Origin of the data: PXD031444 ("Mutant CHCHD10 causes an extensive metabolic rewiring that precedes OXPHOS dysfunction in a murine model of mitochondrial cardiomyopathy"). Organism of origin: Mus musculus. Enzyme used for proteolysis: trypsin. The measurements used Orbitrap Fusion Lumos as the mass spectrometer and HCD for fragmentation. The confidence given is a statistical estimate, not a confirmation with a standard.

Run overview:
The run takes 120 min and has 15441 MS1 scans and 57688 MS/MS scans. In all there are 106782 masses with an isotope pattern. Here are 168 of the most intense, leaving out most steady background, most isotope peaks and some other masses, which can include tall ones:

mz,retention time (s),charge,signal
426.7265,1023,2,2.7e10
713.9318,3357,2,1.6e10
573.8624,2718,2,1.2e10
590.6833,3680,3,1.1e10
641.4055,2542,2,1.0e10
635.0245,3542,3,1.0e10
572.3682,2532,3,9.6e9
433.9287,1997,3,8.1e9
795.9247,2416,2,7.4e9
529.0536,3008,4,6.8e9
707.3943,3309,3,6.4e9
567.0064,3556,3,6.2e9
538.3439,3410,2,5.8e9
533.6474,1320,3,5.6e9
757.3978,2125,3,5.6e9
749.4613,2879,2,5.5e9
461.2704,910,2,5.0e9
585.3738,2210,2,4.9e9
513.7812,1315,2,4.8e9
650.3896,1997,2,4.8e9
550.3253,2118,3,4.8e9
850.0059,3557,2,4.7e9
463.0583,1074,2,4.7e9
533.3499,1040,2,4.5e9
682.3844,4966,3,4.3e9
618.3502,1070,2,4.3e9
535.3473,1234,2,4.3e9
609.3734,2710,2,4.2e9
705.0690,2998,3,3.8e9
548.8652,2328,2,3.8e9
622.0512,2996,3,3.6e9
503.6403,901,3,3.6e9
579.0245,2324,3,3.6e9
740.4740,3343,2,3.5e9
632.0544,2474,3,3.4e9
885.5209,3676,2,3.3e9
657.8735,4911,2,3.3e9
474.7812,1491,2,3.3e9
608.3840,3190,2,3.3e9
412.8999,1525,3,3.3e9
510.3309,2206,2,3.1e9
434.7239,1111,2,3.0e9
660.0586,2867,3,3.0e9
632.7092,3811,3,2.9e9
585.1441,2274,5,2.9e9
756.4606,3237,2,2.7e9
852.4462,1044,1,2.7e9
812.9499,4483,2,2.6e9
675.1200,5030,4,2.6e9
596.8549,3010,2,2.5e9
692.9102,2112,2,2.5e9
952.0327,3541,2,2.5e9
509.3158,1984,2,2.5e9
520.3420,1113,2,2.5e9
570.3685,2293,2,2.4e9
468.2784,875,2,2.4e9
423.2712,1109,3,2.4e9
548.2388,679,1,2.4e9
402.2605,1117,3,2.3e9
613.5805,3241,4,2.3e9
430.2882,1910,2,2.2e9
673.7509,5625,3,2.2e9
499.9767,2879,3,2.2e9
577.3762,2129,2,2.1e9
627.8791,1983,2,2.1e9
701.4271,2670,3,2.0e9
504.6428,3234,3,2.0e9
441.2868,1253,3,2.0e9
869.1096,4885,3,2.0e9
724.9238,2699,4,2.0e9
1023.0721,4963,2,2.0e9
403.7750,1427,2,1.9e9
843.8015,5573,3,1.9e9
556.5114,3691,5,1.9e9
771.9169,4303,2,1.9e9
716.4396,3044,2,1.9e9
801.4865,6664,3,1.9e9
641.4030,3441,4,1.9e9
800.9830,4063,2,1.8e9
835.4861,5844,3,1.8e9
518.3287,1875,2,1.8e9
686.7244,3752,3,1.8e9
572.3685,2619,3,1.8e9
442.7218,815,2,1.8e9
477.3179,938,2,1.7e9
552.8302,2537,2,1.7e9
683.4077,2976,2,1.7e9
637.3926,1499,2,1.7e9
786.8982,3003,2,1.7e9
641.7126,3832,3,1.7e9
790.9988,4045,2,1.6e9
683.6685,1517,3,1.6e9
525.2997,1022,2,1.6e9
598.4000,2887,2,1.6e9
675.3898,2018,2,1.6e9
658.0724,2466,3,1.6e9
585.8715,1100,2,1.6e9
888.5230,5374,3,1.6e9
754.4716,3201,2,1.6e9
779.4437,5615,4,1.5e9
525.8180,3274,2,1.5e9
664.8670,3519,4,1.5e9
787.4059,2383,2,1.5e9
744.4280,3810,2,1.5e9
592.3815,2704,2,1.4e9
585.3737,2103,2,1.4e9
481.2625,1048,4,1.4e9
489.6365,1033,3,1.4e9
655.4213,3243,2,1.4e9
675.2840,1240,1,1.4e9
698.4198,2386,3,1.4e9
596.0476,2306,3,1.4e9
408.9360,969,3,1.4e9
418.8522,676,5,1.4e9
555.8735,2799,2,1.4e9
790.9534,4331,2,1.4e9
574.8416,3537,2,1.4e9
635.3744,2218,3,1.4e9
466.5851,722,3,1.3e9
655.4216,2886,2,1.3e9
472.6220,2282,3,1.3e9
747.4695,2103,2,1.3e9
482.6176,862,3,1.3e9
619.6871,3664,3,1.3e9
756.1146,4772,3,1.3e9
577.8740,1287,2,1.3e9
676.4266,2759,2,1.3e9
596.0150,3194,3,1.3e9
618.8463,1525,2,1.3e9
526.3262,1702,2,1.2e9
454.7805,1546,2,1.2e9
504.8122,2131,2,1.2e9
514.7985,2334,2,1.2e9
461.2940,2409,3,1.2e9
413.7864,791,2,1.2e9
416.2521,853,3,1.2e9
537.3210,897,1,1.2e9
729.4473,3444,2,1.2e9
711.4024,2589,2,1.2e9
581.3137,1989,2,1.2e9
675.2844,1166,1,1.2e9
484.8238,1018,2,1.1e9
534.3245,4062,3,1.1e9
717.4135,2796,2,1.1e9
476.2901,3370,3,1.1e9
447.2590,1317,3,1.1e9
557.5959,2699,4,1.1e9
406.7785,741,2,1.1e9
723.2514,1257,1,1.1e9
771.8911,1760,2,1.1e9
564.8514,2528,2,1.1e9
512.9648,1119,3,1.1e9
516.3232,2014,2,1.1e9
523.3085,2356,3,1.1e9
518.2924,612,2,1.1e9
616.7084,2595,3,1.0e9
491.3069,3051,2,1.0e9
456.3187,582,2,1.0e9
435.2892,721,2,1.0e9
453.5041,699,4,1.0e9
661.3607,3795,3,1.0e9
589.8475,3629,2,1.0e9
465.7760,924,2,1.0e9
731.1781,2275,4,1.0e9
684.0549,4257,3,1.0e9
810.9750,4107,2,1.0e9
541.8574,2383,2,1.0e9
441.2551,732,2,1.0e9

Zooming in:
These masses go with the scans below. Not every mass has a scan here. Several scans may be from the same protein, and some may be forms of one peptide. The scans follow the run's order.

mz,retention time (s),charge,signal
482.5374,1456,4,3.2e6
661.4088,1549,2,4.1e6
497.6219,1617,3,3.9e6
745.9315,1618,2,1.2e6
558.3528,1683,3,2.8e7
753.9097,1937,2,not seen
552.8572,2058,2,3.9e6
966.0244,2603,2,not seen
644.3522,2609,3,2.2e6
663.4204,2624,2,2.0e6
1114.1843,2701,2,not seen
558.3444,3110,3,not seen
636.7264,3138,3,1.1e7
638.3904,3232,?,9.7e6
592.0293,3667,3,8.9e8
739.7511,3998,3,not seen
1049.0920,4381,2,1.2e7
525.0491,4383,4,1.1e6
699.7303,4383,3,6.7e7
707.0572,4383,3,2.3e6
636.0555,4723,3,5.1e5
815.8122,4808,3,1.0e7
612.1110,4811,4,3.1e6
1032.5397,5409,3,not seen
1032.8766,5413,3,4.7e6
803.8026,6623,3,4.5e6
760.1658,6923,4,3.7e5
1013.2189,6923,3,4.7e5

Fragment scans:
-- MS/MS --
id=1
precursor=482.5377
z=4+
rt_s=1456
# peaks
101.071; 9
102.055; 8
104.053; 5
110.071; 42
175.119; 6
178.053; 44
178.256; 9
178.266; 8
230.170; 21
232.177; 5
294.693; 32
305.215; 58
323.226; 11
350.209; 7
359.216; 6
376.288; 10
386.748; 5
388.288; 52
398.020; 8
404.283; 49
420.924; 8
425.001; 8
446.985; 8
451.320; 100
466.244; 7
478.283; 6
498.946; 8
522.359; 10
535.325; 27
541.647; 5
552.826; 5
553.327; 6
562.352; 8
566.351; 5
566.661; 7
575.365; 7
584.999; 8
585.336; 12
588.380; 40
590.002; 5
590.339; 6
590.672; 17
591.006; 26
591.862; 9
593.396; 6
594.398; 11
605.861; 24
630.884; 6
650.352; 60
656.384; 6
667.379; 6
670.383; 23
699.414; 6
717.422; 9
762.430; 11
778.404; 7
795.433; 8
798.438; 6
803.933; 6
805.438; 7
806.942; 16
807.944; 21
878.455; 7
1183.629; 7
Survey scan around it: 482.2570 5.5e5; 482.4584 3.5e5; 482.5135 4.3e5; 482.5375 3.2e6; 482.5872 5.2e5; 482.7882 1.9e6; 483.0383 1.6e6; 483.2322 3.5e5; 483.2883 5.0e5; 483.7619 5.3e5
Peptide candidates:
  (tmtpro)-VMDQK(tmtpro)EHK(tmtpro)	very strong
Peak labels: 451.320 (y1 +K(tmtpro)), 588.380 (y2 +H), 294.693 (y2(2+)), 717.422 (y3 +E), 359.216 (y3(2+)), 575.365 (y4(2+) +K(tmtpro)), 762.430 (y7(2+) +MDQ), 404.283 (b1 +(tmtpro)-V), 535.325 (b2 +M), 650.352 (b3 +D), 778.404 (b4 +Q), 605.861 (b5(2+) +K(tmtpro)), 670.383 (b6(2+) +E), 699.414 (y3-18), 350.209 (y3-18(2+)), 630.884 (y5-17(2+)), 376.288 (a1), 478.283 (parent-17(4+)), 562.352 (internal-K(tmtpro)E), 805.438 (internal-DQK(tmtpro)E), 101.071 (immonium Q), 102.055 (immonium E), 104.053 (immonium M), 110.071 (immonium H), 305.215 (intact tag)

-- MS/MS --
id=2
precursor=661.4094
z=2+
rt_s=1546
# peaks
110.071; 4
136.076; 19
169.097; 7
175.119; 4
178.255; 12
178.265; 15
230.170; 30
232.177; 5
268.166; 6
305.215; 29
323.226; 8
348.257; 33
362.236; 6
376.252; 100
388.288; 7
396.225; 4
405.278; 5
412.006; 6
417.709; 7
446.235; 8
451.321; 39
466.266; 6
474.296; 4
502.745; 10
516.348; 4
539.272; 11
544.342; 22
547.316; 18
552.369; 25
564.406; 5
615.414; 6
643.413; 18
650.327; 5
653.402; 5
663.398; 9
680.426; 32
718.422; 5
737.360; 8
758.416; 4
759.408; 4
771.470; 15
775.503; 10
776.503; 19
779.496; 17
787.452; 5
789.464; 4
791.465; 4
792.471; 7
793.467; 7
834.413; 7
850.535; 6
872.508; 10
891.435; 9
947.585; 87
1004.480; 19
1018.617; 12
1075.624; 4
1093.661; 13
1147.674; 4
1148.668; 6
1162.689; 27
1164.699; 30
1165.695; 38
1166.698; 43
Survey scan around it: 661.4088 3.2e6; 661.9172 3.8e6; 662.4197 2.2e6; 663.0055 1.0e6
Peptide candidates: unassigned

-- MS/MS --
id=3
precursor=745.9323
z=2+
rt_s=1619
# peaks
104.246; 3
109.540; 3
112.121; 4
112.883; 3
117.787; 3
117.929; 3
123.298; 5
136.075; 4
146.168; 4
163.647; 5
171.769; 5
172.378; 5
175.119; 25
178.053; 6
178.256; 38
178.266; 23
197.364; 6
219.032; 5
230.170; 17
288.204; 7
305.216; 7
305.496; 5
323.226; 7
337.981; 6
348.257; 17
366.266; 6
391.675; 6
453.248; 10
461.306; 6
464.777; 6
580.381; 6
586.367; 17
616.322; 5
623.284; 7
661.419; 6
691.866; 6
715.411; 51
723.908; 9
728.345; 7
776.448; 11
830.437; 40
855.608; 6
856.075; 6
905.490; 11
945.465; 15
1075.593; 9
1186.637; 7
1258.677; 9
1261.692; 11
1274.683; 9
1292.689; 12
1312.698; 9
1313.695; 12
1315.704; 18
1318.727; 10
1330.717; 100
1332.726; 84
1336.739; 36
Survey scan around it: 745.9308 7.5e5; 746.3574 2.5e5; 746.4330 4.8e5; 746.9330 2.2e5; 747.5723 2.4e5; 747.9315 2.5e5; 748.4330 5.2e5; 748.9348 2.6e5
Peptide candidates:
  LK(tmtpro)DDEVAQLR	very strong
Peak labels: 175.119 (y1 +R), 288.204 (y2 +L), 586.367 (y5 +VAQ), 715.411 (y6 +E), 830.437 (y7 +D), 945.465 (y8 +D), 661.419 (b3 +LK(tmtpro)D), 776.448 (b4 +D), 905.490 (b5 +E), 453.248 (b5(2+)), 1075.593 (b7 +VA), 1186.637 (b8-17), 305.216 (intact tag)

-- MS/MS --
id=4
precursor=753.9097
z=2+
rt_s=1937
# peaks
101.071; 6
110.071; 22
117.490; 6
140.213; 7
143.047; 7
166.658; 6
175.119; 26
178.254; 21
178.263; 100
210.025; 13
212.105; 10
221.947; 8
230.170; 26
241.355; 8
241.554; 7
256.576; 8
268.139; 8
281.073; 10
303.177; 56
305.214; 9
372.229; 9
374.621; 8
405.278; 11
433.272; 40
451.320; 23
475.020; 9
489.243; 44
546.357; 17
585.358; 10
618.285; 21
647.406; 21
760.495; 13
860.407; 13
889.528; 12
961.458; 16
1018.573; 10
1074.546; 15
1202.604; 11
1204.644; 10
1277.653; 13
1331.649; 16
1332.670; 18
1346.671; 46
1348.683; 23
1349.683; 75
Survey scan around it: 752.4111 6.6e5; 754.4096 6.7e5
Peptide candidates:
  (tmtpro)-QITIEEGEQR	very strong
Peak labels: 175.119 (y1 +R), 303.177 (y2 +Q), 489.243 (y4 +GE), 618.285 (y5 +E), 860.407 (y7 +IE), 961.458 (y8 +T), 1074.546 (y9 +I), 433.272 (b1 +(tmtpro)-Q), 546.357 (b2 +I), 647.406 (b3 +T), 760.495 (b4 +I), 889.528 (b5 +E), 1018.573 (b6 +E), 1204.644 (b8 +GE), 405.278 (a1), 101.071 (immonium Q), 305.214 (intact tag)

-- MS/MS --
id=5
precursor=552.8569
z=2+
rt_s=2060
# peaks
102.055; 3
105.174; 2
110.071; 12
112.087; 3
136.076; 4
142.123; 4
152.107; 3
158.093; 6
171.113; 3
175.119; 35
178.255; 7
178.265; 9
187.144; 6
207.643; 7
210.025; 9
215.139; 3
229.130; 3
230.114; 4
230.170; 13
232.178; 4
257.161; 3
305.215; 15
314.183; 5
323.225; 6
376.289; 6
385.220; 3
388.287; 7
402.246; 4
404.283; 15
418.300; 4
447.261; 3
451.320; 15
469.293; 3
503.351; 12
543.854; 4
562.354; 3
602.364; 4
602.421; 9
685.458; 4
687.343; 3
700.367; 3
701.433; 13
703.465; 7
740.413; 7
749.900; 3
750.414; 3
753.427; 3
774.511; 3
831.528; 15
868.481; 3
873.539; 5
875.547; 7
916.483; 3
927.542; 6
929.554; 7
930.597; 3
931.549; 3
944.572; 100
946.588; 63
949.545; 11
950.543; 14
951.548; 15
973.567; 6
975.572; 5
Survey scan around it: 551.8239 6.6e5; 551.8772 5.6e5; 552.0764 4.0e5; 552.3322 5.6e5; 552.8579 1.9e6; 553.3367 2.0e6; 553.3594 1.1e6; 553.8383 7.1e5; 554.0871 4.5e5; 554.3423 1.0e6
Peptide candidates:
  (tmtpro)-VVVTAGVR	very strong
Peak labels: 175.119 (y1 +R), 402.246 (y4 +AGV), 602.364 (y6 +VT), 701.433 (y7 +V), 404.283 (b1 +(tmtpro)-V), 503.351 (b2 +V), 602.421 (b3 +V), 703.465 (b4 +T), 774.511 (b5 +A), 831.528 (b6 +G), 930.597 (b7 +V), 158.093 (y1-17), 257.161 (y2-17), 314.183 (y3-17), 385.220 (y4-17), 685.458 (b4-18), 376.289 (a1), 543.854 (parent-18(2+)), 230.114 (internal-TAG), 112.087 (immonium R-17), 305.215 (intact tag)

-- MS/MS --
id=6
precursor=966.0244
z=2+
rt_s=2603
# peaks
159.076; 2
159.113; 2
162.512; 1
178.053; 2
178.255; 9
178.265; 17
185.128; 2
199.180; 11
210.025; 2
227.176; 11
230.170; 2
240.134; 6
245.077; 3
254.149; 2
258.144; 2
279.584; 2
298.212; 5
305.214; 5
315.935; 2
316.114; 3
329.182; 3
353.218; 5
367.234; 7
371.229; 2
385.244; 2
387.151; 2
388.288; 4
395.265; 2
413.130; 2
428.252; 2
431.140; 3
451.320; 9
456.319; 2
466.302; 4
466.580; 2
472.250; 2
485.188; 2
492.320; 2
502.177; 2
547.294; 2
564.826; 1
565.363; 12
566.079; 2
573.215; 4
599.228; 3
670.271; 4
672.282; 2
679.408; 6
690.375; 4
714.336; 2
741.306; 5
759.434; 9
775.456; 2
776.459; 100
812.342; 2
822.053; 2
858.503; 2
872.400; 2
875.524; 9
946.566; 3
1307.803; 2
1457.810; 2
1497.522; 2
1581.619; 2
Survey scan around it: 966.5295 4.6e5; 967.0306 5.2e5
Peptide candidates:
  LIASVADDEAAVPNNK(tmtpro)	very strong
Peak labels: 451.320 (y1 +K(tmtpro)), 565.363 (y2 +N), 679.408 (y3 +N), 776.459 (y4 +P), 875.524 (y5 +V), 946.566 (y6 +A), 227.176 (b2 +LI), 298.212 (b3 +A), 385.244 (b4 +S), 759.434 (y4-17), 858.503 (y5-17), 564.826 (y8-18(2+)), 367.234 (b4-18), 466.302 (b5-18), 199.180 (a2), 159.076 (internal-AS), 185.128 (internal-IA), 240.134 (internal-ASV-18), 245.077 (internal-DE), 258.144 (internal-ASV), 316.114 (internal-DEA), 329.182 (internal-ASVA), 371.229 (internal-IASV), 387.151 (internal-DEAA), 431.140 (internal-ADDE), 305.214 (intact tag)

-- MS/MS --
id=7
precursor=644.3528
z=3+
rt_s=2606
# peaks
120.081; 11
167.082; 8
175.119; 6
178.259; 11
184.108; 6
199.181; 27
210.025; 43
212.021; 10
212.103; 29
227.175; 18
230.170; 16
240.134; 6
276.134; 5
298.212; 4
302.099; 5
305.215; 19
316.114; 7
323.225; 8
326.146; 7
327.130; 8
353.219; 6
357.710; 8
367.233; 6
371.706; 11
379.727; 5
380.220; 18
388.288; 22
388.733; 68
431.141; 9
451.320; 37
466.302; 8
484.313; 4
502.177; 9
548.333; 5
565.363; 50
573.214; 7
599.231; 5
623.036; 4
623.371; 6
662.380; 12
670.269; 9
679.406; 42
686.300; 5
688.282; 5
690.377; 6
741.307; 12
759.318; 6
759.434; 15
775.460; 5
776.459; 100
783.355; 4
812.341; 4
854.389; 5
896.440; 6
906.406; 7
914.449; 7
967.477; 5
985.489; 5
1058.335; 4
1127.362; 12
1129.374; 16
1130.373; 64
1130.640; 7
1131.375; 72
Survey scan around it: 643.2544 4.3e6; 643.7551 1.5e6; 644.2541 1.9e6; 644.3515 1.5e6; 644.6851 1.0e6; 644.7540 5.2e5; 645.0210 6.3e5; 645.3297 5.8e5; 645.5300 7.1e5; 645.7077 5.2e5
Same neutral mass as scan 6, at another charge and at about the same time. Recurring here: that scan's b2, b3, y1, y2, y3 and y4.
Peptide candidates:
  LIASVADDEAAVPNNK(tmtpro)	very strong
Peak labels: 451.320 (y1 +K(tmtpro)), 565.363 (y2 +N), 679.406 (y3 +N), 776.459 (y4 +P), 388.733 (y4(2+)), 227.175 (b2 +LI), 298.212 (b3 +A), 484.313 (b5 +SV), 914.449 (b9), 985.489 (b10 +A), 548.333 (y2-17), 662.380 (y3-17), 759.434 (y4-17), 380.220 (y4-17(2+)), 367.233 (b4-18), 466.302 (b5-18), 896.440 (b9-18), 967.477 (b10-18), 199.181 (a2), 184.108 (internal-PN-28), 212.103 (internal-PN), 302.099 (internal-ADD), 316.114 (internal-DEA), 326.146 (internal-PNN), 431.141 (internal-ADDE), 305.215 (intact tag)

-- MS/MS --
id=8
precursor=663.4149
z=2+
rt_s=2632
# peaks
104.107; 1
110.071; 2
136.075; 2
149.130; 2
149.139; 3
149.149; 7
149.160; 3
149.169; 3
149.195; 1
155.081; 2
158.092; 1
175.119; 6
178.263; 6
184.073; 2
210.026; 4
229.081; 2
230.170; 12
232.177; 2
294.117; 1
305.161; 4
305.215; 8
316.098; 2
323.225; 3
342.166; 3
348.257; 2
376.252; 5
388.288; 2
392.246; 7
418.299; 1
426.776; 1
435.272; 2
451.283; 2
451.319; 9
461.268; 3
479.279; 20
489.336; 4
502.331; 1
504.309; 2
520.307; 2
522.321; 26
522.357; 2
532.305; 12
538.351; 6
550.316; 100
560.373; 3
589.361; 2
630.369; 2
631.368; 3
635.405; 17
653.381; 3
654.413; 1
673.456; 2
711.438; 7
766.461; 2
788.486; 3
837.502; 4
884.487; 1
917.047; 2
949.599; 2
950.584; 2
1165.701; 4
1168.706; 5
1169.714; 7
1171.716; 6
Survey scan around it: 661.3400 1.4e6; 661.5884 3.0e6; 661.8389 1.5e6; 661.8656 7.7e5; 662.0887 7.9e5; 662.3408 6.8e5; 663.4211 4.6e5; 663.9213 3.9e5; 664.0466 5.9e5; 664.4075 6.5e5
Peptide candidates:
  (tmtpro)-AIAIDSK(tmtpro)	moderate
  (tmtpro)-ALALDSK(tmtpro)	very weak
Peak labels (first sequence): 451.319 (y1 +K(tmtpro)), 538.351 (y2 +S), 653.381 (y3 +D), 766.461 (y4 +I), 837.502 (y5 +A), 950.584 (y6 +I), 376.252 (b1 +(tmtpro)-A), 489.336 (b2 +I), 560.373 (b3 +A), 673.456 (b4 +I), 788.486 (b5 +D), 348.257 (a1), 654.413 (parent-18(2+)), 305.215 (intact tag)

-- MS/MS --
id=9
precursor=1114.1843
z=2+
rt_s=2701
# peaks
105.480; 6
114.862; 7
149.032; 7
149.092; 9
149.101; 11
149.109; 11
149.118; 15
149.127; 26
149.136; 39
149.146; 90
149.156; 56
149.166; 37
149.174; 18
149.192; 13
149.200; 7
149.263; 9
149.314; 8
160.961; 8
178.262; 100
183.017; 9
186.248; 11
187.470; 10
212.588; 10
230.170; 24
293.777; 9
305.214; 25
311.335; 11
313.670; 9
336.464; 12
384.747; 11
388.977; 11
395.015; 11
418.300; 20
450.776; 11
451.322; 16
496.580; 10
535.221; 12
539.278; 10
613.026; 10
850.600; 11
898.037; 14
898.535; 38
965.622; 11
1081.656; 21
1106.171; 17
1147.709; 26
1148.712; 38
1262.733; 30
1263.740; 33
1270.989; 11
Peptide candidates:
  (tmtpro)-LK(tmtpro)DDEVAQLRK(tmtpro)	strong
Peak labels: 451.322 (y1 +K(tmtpro)), 1147.709 (y7), 1262.733 (y8 +D), 418.300 (b1 +(tmtpro)-L), 850.600 (b2 +K(tmtpro)), 965.622 (b3 +D), 305.214 (intact tag), 1263.740 (y8+i)

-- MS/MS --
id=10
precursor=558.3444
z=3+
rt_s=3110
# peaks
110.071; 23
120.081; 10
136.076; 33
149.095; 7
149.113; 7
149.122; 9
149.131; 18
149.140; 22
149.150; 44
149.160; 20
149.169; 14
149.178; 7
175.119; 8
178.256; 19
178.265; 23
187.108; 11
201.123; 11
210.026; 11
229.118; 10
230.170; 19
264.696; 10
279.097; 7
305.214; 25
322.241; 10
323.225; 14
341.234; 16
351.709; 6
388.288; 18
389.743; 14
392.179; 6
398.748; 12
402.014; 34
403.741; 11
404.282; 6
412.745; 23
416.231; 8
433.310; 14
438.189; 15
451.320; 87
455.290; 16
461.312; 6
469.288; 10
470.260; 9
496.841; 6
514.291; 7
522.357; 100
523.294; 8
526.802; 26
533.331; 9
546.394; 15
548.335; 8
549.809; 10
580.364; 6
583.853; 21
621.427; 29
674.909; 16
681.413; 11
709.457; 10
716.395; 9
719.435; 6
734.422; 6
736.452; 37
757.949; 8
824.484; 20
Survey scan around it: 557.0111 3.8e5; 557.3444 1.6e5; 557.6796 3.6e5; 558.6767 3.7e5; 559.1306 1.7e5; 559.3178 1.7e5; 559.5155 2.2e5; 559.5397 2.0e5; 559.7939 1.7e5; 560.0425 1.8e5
Peptide candidates:
  K(tmtpro)LYDIDVAK(tmtpro)	weak
  (tmtpro)-KLYDIDVAK(tmtpro)	weak
Peak labels (first sequence): 451.320 (y1 +K(tmtpro)), 522.357 (y2 +A), 621.427 (y3 +V), 736.452 (y4 +D), 546.394 (b2 +K(tmtpro)L), 709.457 (b3 +Y), 824.484 (b4 +D), 412.745 (b4(2+)), 469.288 (b5(2+) +I), 526.802 (b6(2+) +D), 433.310 (y1-18), 264.696 (b2-18(2+)), 403.741 (b4-18(2+)), 392.179 (internal-LYD), 136.076 (immonium Y), 305.214 (intact tag)

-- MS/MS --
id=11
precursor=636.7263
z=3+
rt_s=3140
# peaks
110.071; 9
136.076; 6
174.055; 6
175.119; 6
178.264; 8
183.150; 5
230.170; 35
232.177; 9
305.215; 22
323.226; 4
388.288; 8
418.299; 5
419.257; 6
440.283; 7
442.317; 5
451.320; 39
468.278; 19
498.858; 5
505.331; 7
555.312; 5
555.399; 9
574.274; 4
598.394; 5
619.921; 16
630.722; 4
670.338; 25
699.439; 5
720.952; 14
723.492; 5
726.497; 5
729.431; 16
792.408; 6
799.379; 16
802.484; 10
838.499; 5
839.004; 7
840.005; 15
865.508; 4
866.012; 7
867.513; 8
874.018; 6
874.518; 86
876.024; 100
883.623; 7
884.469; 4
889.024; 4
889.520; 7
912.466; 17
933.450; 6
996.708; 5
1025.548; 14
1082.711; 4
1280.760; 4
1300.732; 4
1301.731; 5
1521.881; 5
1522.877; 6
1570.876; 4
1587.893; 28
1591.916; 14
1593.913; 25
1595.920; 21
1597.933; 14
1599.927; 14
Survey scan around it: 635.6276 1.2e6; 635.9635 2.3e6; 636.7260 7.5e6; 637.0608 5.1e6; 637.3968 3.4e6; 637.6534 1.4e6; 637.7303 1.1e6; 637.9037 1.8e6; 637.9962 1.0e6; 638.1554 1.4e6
Peptide candidates:
  (tmtpro)-YSDELLK(tmtpro)K(tmtpro)	very strong
Peak labels: 451.320 (y1 +K(tmtpro)), 883.623 (y2 +K(tmtpro)), 442.317 (y2(2+)), 996.708 (y3 +L), 498.858 (y3(2+)), 555.399 (y4(2+) +L), 619.921 (y5(2+) +E), 720.952 (y7(2+) +SD), 468.278 (b1 +(tmtpro)-Y), 555.312 (b2 +S), 670.338 (b3 +D), 799.379 (b4 +E), 912.466 (b5 +L), 1025.548 (b6 +L), 729.431 (b7(2+) +K(tmtpro)), 440.283 (a1), 884.469 (a5), 630.722 (parent-18(3+)), 136.076 (immonium Y), 305.215 (intact tag)

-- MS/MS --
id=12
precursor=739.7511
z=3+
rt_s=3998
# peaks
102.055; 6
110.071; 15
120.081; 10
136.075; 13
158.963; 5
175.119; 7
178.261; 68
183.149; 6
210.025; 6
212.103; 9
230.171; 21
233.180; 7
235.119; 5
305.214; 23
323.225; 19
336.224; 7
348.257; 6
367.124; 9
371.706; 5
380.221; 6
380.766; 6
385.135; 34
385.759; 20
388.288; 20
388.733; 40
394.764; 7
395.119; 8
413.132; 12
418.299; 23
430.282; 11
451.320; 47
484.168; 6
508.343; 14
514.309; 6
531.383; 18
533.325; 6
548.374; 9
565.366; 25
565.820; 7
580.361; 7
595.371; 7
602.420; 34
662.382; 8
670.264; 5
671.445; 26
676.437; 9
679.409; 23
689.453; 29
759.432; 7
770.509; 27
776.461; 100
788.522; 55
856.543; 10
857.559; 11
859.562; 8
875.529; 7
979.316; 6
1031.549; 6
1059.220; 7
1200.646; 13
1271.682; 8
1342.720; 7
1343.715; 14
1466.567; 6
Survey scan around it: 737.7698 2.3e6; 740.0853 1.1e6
Peptide candidates:
  (tmtpro)-LIASVAD(-h2o)DEAAVPNNK(tmtpro)	very weak
  (tmtpro)-LIASVADD(-h2o)EAAVPNNK(tmtpro)	very weak
  (tmtpro)-LIASVADDE(-h2o)AAVPNNK(tmtpro)	very weak
Peak labels (first sequence): 451.320 (y1 +K(tmtpro)), 565.366 (y2 +N), 679.409 (y3 +N), 776.461 (y4 +P), 388.733 (y4(2+)), 875.529 (y5 +V), 418.299 (b1 +(tmtpro)-L), 531.383 (b2 +I), 602.420 (b3 +A), 689.453 (b4 +S), 788.522 (b5 +V), 859.562 (b6 +A), 1200.646 (b9 +D(-h2o)DE), 1271.682 (b10 +A), 1342.720 (b11 +A), 662.382 (y3-17), 759.432 (y4-17), 380.221 (y4-17(2+)), 671.445 (b4-18), 770.509 (b5-18), 212.103 (internal-PN), 413.132 (internal-AD(-h2o)DE), 102.055 (immonium E), 305.214 (intact tag)

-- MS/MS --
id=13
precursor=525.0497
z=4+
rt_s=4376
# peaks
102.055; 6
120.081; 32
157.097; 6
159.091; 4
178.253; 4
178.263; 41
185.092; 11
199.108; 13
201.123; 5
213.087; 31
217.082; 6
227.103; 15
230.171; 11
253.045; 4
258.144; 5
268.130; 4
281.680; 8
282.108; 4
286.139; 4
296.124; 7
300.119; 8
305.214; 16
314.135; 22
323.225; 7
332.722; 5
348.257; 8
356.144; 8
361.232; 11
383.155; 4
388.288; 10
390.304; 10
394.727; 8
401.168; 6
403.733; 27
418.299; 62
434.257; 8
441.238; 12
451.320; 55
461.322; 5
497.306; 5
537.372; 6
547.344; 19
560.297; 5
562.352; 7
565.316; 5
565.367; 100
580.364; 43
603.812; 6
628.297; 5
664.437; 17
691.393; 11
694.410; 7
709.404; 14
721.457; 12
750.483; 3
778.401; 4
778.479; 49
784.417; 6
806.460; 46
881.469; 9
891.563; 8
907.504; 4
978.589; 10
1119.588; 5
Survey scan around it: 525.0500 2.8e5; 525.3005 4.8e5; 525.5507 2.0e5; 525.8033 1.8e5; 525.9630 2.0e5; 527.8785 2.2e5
Peptide candidates:
  (tmtpro)-IFVGGLSPDTPEEK(tmtpro)	very strong
Peak labels: 451.320 (y1 +K(tmtpro)), 580.364 (y2 +E), 709.404 (y3 +E), 806.460 (y4 +P), 403.733 (y4(2+)), 907.504 (y5 +T), 1119.588 (y7 +PD), 560.297 (y7(2+)), 603.812 (y8(2+) +S), 418.299 (b1 +(tmtpro)-I), 565.367 (b2 +F), 664.437 (b3 +V), 721.457 (b4 +G), 778.479 (b5 +G), 891.563 (b6 +L), 978.589 (b7 +S), 562.352 (y2-18), 281.680 (y2-18(2+)), 691.393 (y3-18), 394.727 (y4-18(2+)), 390.304 (a1), 537.372 (a2), 750.483 (a5), 157.097 (internal-VG), 185.092 (internal-SP), 199.108 (internal-TP), 201.123 (internal-LS), 213.087 (internal-PD), 217.082 (internal-DT), 227.103 (internal-PE), 258.144 (internal-GLS), 282.108 (internal-SPD-18), 296.124 (internal-PDT-18), 300.119 (internal-SPD), 314.135 (internal-PDT), 356.144 (internal-PEE), 401.168 (internal-SPDT), 102.055 (immonium E), 120.081 (immonium F), 305.214 (intact tag)

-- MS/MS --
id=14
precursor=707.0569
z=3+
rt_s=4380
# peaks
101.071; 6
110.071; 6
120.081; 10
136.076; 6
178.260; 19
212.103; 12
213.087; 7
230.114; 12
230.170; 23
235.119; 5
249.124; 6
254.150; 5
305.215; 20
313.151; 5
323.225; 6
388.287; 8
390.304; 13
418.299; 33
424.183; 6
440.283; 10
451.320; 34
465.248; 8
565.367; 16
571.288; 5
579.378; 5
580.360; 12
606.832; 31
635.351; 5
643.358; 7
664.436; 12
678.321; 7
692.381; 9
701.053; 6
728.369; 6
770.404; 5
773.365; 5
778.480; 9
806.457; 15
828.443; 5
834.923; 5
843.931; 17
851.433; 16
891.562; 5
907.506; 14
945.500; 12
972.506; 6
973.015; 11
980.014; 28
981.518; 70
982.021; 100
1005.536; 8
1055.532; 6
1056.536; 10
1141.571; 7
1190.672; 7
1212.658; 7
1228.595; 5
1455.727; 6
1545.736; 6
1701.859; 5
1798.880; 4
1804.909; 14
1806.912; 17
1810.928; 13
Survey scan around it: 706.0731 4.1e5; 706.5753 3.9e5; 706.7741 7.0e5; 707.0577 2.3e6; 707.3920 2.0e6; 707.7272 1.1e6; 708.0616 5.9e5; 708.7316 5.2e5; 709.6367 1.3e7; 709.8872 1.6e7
Compared with scan 13, the neutral mass is about 21.98 Da heavier. Recurring here: scan 13's b2, b3, b5, b6, y1, y2, y4 and y5. Shifted by that mass, divided by the ion's charge: scan 13's y7 to 1141.571, y7(2+) to 571.288.
Peptide candidates:
  (tmtpro)-IFVGGLSPDTPEEK(tmtpro) with a sodium ion in place of a proton (+21.982 Da); the site is not settled	strong
Peak labels: 451.320 (y1 +K(tmtpro)), 580.360 (y2 +E), 806.457 (y4 +PE), 907.506 (y5 +T), 1141.571 (y7 +PD(na)), 571.288 (y7(2+)), 1228.595 (y8 +S), 1455.727 (y11 +GGL), 728.369 (y11(2+)), 1701.859 (y13 +FV), 851.433 (y13(2+)), 418.299 (b1 +(tmtpro)-I), 565.367 (b2 +F), 664.436 (b3 +V), 778.480 (b5 +GG), 891.562 (b6 +L), 1212.658 (b9 +SPD(na)), 692.381 (y3-17), 390.304 (a1), 701.053 (parent-18(3+)), 120.081 (immonium F), 305.215 (intact tag)

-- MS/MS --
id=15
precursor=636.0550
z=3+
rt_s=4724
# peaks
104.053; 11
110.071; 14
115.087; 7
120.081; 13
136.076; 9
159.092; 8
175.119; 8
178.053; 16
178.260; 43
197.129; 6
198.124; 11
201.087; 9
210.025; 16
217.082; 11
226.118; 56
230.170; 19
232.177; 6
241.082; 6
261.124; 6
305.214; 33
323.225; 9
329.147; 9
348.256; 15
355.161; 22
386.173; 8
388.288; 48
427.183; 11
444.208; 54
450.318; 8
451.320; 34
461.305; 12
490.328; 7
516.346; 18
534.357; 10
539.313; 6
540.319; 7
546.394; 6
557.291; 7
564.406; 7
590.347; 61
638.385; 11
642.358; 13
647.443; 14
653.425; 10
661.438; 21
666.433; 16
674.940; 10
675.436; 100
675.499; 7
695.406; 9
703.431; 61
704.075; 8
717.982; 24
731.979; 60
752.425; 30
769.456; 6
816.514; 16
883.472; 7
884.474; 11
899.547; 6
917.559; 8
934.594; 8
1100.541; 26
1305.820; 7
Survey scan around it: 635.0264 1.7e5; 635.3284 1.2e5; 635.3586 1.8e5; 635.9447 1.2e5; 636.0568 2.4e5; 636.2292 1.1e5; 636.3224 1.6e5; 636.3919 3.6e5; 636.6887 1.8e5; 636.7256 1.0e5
Peptide candidates:
  (tmtpro)-GVEILTK(tmtpro)LPQEA	very strong
Peak labels: 444.208 (y4), 557.291 (y5 +L), 461.305 (b2 +(tmtpro)-GV), 590.347 (b3 +E), 703.431 (b4 +I), 816.514 (b5 +L), 917.559 (b6 +T), 675.436 (b7(2+) +K(tmtpro)), 731.979 (b8(2+) +L), 201.087 (y2-18), 329.147 (y3-18), 427.183 (y4-17), 899.547 (b6-18), 666.433 (b7-18(2+)), 355.161 (internal-PQE), 647.443 (internal-LTK(tmtpro)), 305.214 (intact tag)

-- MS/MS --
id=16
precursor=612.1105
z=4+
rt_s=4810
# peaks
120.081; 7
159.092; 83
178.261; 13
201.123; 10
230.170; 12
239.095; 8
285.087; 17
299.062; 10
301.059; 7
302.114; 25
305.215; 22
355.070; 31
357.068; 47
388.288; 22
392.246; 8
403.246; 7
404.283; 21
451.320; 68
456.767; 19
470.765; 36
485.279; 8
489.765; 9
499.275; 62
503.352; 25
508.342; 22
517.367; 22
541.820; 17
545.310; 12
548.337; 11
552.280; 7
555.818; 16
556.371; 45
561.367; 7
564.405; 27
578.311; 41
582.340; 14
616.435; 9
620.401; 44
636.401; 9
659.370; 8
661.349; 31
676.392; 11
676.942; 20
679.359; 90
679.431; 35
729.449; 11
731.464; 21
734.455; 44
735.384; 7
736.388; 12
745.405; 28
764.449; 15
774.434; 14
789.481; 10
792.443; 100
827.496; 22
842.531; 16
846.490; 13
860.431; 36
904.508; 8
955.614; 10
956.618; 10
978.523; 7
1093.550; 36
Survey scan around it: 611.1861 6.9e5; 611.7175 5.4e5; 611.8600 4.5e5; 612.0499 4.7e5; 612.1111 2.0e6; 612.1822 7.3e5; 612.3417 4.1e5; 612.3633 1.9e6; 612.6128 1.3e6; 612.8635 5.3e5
Peptide candidates:
  (tmtpro)-SADTLWDIQK(tmtpro)DLK(tmtpro)	very strong
Peak labels: 451.320 (y1 +K(tmtpro)), 564.405 (y2 +L), 679.431 (y3 +D), 556.371 (y4(2+) +K(tmtpro)), 620.401 (y5(2+) +Q), 676.942 (y6(2+) +I), 734.455 (y7(2+) +D), 827.496 (y8(2+) +W), 392.246 (b1 +(tmtpro)-S), 578.311 (b3 +AD), 679.359 (b4 +T), 792.443 (b5 +L), 978.523 (b6 +W), 1093.550 (b7 +D), 661.349 (b4-18), 774.434 (b5-18), 764.449 (a5), 302.114 (internal-WD), 548.337 (internal-K(tmtpro)D), 561.367 (internal-QK(tmtpro)), 676.392 (internal-QK(tmtpro)D), 789.481 (internal-DIQK(tmtpro)), 159.092 (immonium W), 305.215 (intact tag)
Likely also present: (tmtpro)-IVPDILLEQGK(tmtpro), 3+, precursor 611.72. Ions: 508.342 (y2), 517.367 (b2), 636.401 (y3), 729.449 (b4), 842.531 (b5), 955.614 (b6)

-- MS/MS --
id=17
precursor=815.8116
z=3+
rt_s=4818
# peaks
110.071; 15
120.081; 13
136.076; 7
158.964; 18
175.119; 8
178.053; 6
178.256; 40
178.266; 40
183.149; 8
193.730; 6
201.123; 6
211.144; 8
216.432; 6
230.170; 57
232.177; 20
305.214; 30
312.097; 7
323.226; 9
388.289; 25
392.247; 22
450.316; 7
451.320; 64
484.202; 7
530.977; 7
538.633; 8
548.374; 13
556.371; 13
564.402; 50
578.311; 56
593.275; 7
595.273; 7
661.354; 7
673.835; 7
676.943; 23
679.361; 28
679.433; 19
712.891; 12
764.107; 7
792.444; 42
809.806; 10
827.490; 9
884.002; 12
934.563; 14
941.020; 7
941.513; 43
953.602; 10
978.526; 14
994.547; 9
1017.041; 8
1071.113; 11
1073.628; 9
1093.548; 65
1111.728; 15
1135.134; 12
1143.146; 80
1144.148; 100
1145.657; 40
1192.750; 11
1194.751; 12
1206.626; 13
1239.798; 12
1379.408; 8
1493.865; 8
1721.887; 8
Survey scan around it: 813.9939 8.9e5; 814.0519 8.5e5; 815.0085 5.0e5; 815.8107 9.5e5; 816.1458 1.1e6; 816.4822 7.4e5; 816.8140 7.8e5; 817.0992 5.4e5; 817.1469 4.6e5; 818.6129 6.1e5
The same neutral mass as scan 16, at another charge and at about the same time. Recurring here: scan 16's b6, b7, y1, y2, y3, y4(2+), y6(2+) and y8(2+).
Peptide candidates:
  (tmtpro)-SADTLWDIQK(tmtpro)DLK(tmtpro)	very strong
Peak labels: 451.320 (y1 +K(tmtpro)), 564.402 (y2 +L), 679.433 (y3 +D), 1111.728 (y4 +K(tmtpro)), 556.371 (y4(2+)), 1239.798 (y5 +Q), 676.943 (y6(2+) +I), 827.490 (y8(2+) +WD), 934.563 (y10(2+) +TL), 392.247 (b1 +(tmtpro)-S), 578.311 (b3 +AD), 679.361 (b4 +T), 792.444 (b5 +L), 978.526 (b6 +W), 1093.548 (b7 +D), 1206.626 (b8 +I), 884.002 (b10(2+) +QK(tmtpro)), 941.513 (b11(2+) +D), 661.354 (b4-18), 809.806 (parent-18(3+)), 305.214 (intact tag)

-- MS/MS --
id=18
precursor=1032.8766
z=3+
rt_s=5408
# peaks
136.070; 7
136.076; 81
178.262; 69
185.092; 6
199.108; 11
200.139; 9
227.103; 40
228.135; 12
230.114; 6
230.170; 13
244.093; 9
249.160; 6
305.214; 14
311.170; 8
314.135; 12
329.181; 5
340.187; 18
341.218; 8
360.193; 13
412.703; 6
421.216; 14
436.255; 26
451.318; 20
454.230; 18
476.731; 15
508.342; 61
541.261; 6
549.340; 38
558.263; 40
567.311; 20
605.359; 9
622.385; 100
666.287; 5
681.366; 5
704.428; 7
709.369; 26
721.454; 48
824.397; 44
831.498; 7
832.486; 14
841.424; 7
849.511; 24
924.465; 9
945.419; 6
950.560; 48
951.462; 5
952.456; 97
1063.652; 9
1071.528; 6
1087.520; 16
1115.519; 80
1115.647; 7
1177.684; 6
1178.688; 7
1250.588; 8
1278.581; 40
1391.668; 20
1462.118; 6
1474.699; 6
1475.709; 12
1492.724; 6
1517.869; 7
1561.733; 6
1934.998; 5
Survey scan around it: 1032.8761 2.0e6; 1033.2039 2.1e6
Peptide candidates:
  (tmtpro)-MLC(cam)DQYYLTSPELNLTQVNGK(tmtpro) isolated at M+1	very strong
Peak labels: 451.318 (y1 +K(tmtpro)), 508.342 (y2 +G), 622.385 (y3 +N), 721.454 (y4 +V), 849.511 (y5 +Q), 950.560 (y6 +T), 1063.652 (y7 +L), 1177.684 (y8 +N), 436.255 (b1 +(tmtpro)-M), 549.340 (b2 +L), 709.369 (b3 +C(cam)), 824.397 (b4 +D), 952.456 (b5 +Q), 1115.519 (b6 +Y), 1278.581 (b7 +Y), 1391.668 (b8 +L), 1492.724 (b9 +T), 605.359 (y3-17), 704.428 (y4-17), 832.486 (y5-17), 1474.699 (b9-18), 1561.733 (b10-18), 924.465 (a5), 1087.520 (a6), 1250.588 (a7), 185.092 (internal-SP), 199.108 (internal-PE-28), 200.139 (internal-LN-28), 227.103 (internal-PE), 228.135 (internal-LN), 230.114 (internal-TQ), 244.093 (internal-DQ), 311.170 (internal-NLT-18), 314.135 (internal-SPE), 329.181 (internal-NLT), 340.187 (internal-PEL), 341.218 (internal-LNL), 454.230 (internal-PELN), 567.311 (internal-PELNL), 136.076 (immonium Y), 305.214 (intact tag), 1178.688 (y8+i), 1475.709 (b9-18+i)

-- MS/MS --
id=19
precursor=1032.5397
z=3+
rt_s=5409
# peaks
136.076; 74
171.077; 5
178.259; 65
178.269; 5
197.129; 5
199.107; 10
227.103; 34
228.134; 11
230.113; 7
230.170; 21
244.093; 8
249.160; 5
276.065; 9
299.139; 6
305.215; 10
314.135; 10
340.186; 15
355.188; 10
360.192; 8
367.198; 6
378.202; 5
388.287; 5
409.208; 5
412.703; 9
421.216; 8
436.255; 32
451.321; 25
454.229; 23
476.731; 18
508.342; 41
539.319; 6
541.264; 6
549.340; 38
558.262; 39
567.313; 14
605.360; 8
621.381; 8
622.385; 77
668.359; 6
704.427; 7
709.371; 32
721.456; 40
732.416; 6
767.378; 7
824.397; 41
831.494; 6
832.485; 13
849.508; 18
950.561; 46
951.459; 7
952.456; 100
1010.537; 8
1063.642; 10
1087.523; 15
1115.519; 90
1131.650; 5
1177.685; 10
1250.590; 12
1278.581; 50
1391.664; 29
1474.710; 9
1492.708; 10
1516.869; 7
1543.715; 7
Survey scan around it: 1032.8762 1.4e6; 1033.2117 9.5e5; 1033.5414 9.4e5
Peptide candidates:
  (tmtpro)-MLC(cam)DQYYLTSPELNLTQVNGK(tmtpro)	very strong
Peak labels: 451.321 (y1 +K(tmtpro)), 508.342 (y2 +G), 622.385 (y3 +N), 721.456 (y4 +V), 849.508 (y5 +Q), 950.561 (y6 +T), 1063.642 (y7 +L), 1177.685 (y8 +N), 1516.869 (y11 +PEL), 436.255 (b1 +(tmtpro)-M), 549.340 (b2 +L), 709.371 (b3 +C(cam)), 824.397 (b4 +D), 952.456 (b5 +Q), 1115.519 (b6 +Y), 1278.581 (b7 +Y), 1391.664 (b8 +L), 1492.708 (b9 +T), 605.360 (y3-17), 704.427 (y4-17), 832.485 (y5-17), 1474.710 (b9-18), 1087.523 (a6), 1250.590 (a7), 199.107 (internal-PE-28), 227.103 (internal-PE), 228.134 (internal-LN), 230.113 (internal-TQ), 244.093 (internal-DQ), 276.065 (internal-C(cam)D), 314.135 (internal-SPE), 340.186 (internal-PEL), 360.192 (internal-YLT-18), 378.202 (internal-YLT), 454.229 (internal-PELN), 541.264 (internal-YYLT), 567.313 (internal-PELNL), 668.359 (internal-PELNLT), 136.076 (immonium Y), 305.215 (intact tag)

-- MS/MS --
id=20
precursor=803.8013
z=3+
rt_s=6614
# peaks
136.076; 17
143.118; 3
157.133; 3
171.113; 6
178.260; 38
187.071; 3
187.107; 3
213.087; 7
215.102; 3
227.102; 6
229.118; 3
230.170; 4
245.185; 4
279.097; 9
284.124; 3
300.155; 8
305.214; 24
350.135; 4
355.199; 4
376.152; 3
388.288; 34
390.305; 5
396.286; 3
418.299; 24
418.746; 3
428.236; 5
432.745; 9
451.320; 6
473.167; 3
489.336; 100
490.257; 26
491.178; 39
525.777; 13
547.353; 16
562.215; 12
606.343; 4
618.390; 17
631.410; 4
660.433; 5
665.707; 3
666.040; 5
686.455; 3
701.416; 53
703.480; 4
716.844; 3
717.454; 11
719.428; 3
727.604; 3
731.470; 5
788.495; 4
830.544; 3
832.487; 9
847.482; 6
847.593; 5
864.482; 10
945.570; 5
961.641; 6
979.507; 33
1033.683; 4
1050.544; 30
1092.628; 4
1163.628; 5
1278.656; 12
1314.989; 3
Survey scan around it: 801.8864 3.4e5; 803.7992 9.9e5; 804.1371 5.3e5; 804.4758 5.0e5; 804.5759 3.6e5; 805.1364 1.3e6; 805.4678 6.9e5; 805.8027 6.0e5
Peptide candidates:
  (tmtpro)-LAPDYDALDVANK(tmtpro)IGII	very strong
Peak labels: 245.185 (y2 +II), 847.593 (y5 +K(tmtpro)IG), 961.641 (y6 +N), 418.299 (b1 +(tmtpro)-L), 489.336 (b2 +A), 701.416 (b4 +PD), 864.482 (b5 +Y), 979.507 (b6 +D), 1050.544 (b7 +A), 1163.628 (b8 +L), 1278.656 (b9 +D), 390.305 (a1), 143.118 (internal-VA-28), 171.113 (internal-VA), 187.071 (internal-DA), 187.107 (internal-DV-28), 213.087 (internal-PD), 215.102 (internal-DV), 229.118 (internal-LD), 279.097 (internal-DY), 284.124 (internal-APD), 300.155 (internal-DAL), 350.135 (internal-YDA), 376.152 (internal-PDY), 491.178 (internal-PDYD), 547.353 (internal-NK(tmtpro)), 562.215 (internal-PDYDA), 618.390 (internal-ANK(tmtpro)), 660.433 (internal-NK(tmtpro)I), 717.454 (internal-VANK(tmtpro)), 731.470 (internal-ANK(tmtpro)I), 136.076 (immonium Y), 305.214 (intact tag)

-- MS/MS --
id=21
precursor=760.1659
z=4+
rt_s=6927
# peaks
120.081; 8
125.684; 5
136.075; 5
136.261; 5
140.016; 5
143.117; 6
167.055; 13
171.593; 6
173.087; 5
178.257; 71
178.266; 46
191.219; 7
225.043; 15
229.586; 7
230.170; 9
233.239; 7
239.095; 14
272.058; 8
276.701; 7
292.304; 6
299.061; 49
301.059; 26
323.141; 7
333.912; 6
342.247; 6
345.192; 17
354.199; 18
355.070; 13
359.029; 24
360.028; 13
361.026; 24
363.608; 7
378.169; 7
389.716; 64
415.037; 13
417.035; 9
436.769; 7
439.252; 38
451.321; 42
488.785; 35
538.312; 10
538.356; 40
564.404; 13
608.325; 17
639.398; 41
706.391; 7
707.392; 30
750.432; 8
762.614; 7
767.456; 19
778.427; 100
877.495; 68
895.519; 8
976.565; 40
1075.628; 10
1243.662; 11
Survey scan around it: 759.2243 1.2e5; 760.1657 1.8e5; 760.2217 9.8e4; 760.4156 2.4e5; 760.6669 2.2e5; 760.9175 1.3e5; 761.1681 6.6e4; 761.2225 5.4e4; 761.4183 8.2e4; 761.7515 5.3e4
Peptide candidates:
  (tmtpro)-DSTVAVVVYDITNLNSFQQTSK(tmtpro)	very strong
Peak labels: 451.321 (y1 +K(tmtpro)), 538.356 (y2 +S), 639.398 (y3 +T), 767.456 (y4 +Q), 895.519 (y5 +Q), 1243.662 (y8 +NSF), 608.325 (b3 +(tmtpro)-DST), 707.392 (b4 +V), 778.427 (b5 +A), 877.495 (b6 +V), 976.565 (b7 +V), 1075.628 (b8 +V), 750.432 (y4-17), 439.252 (y5-18(2+)), 378.169 (internal-VYD), 120.081 (immonium F), 136.075 (immonium Y)

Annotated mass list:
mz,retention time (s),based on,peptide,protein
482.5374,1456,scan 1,(tmtpro)-VMDQK(tmtpro)EHK(tmtpro),Hnrnpd
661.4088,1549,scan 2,unknown,-
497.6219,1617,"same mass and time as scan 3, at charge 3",LK(tmtpro)DDEVAQLR,Ldhb
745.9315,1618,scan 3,LK(tmtpro)DDEVAQLR,Ldhb
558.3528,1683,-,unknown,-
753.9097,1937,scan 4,(tmtpro)-QITIEEGEQR,Rab6b
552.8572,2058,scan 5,(tmtpro)-VVVTAGVR,Ldhb
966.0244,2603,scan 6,LIASVADDEAAVPNNK(tmtpro),Ldhb
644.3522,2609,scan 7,LIASVADDEAAVPNNK(tmtpro),Ldhb
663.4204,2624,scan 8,(tmtpro)-AIAIDSK(tmtpro) (I or L uncertain),Sgtb (or a close relative)
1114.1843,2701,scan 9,(tmtpro)-LK(tmtpro)DDEVAQLRK(tmtpro),Ldhb
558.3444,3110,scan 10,K(tmtpro)LYDIDVAK(tmtpro) (site uncertain),Rpl23a
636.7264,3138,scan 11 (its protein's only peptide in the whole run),(tmtpro)-YSDELLK(tmtpro)K(tmtpro),QNG1 (rests on one peptide)
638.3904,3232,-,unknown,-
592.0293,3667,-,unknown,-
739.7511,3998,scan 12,(tmtpro)-LIASVAD(-h2o)DEAAVPNNK(tmtpro) (site uncertain),Ldhb
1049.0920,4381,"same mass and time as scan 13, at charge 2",(tmtpro)-IFVGGLSPDTPEEK(tmtpro),Hnrnpd
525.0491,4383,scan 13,(tmtpro)-IFVGGLSPDTPEEK(tmtpro),Hnrnpd
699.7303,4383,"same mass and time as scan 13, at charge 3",(tmtpro)-IFVGGLSPDTPEEK(tmtpro),Hnrnpd
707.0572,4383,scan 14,"(tmtpro)-IFVGGLSPDTPEEK(tmtpro) and a sodium ion in place of a proton (+21.982 Da), position not fixed by the fragments",Hnrnpd
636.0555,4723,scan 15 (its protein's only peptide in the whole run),(tmtpro)-GVEILTK(tmtpro)LPQEA,Metap1d (rests on one peptide)
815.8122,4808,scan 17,(tmtpro)-SADTLWDIQK(tmtpro)DLK(tmtpro),Ldhb
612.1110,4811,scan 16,(tmtpro)-SADTLWDIQK(tmtpro)DLK(tmtpro),Ldhb
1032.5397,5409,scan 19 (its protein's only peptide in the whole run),(tmtpro)-MLC(cam)DQYYLTSPELNLTQVNGK(tmtpro),Pdk4 (rests on one peptide)
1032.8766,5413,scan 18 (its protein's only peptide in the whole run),(tmtpro)-MLC(cam)DQYYLTSPELNLTQVNGK(tmtpro) isolated at M+1,Pdk4 (rests on one peptide)
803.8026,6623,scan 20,(tmtpro)-LAPDYDALDVANK(tmtpro)IGII,Rpl23a
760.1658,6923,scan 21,(tmtpro)-DSTVAVVVYDITNLNSFQQTSK(tmtpro),Rab6b
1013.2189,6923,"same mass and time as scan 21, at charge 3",(tmtpro)-DSTVAVVVYDITNLNSFQQTSK(tmtpro),Rab6b

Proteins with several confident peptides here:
- Scans 1, 13 and 14: 2 peptides of Heterogeneous nuclear ribonucleoprotein D0 (Hnrnpd, Q60668). These scans cover residues 154-161 and 184-197 of its 355 residues.
- Scans 3, 5, 6, 7, 9, 12, 16 and 17: 5 peptides of L-lactate dehydrogenase B chain (Ldhb, P16125). These scans cover residues 8-23, 93-100 and 309-332 of its 334 residues.
- Scans 4 and 21: 2 peptides of Ras-related protein Rab-6B (Rab6b, P61294). These scans cover residues 85-106 and 135-144 of its 208 residues.
- Scans 10 and 20: 2 peptides of Large ribosomal subunit protein uL23 (Rpl23a, P62751). These scans cover residues 115-123 and 140-156 of its 156 residues.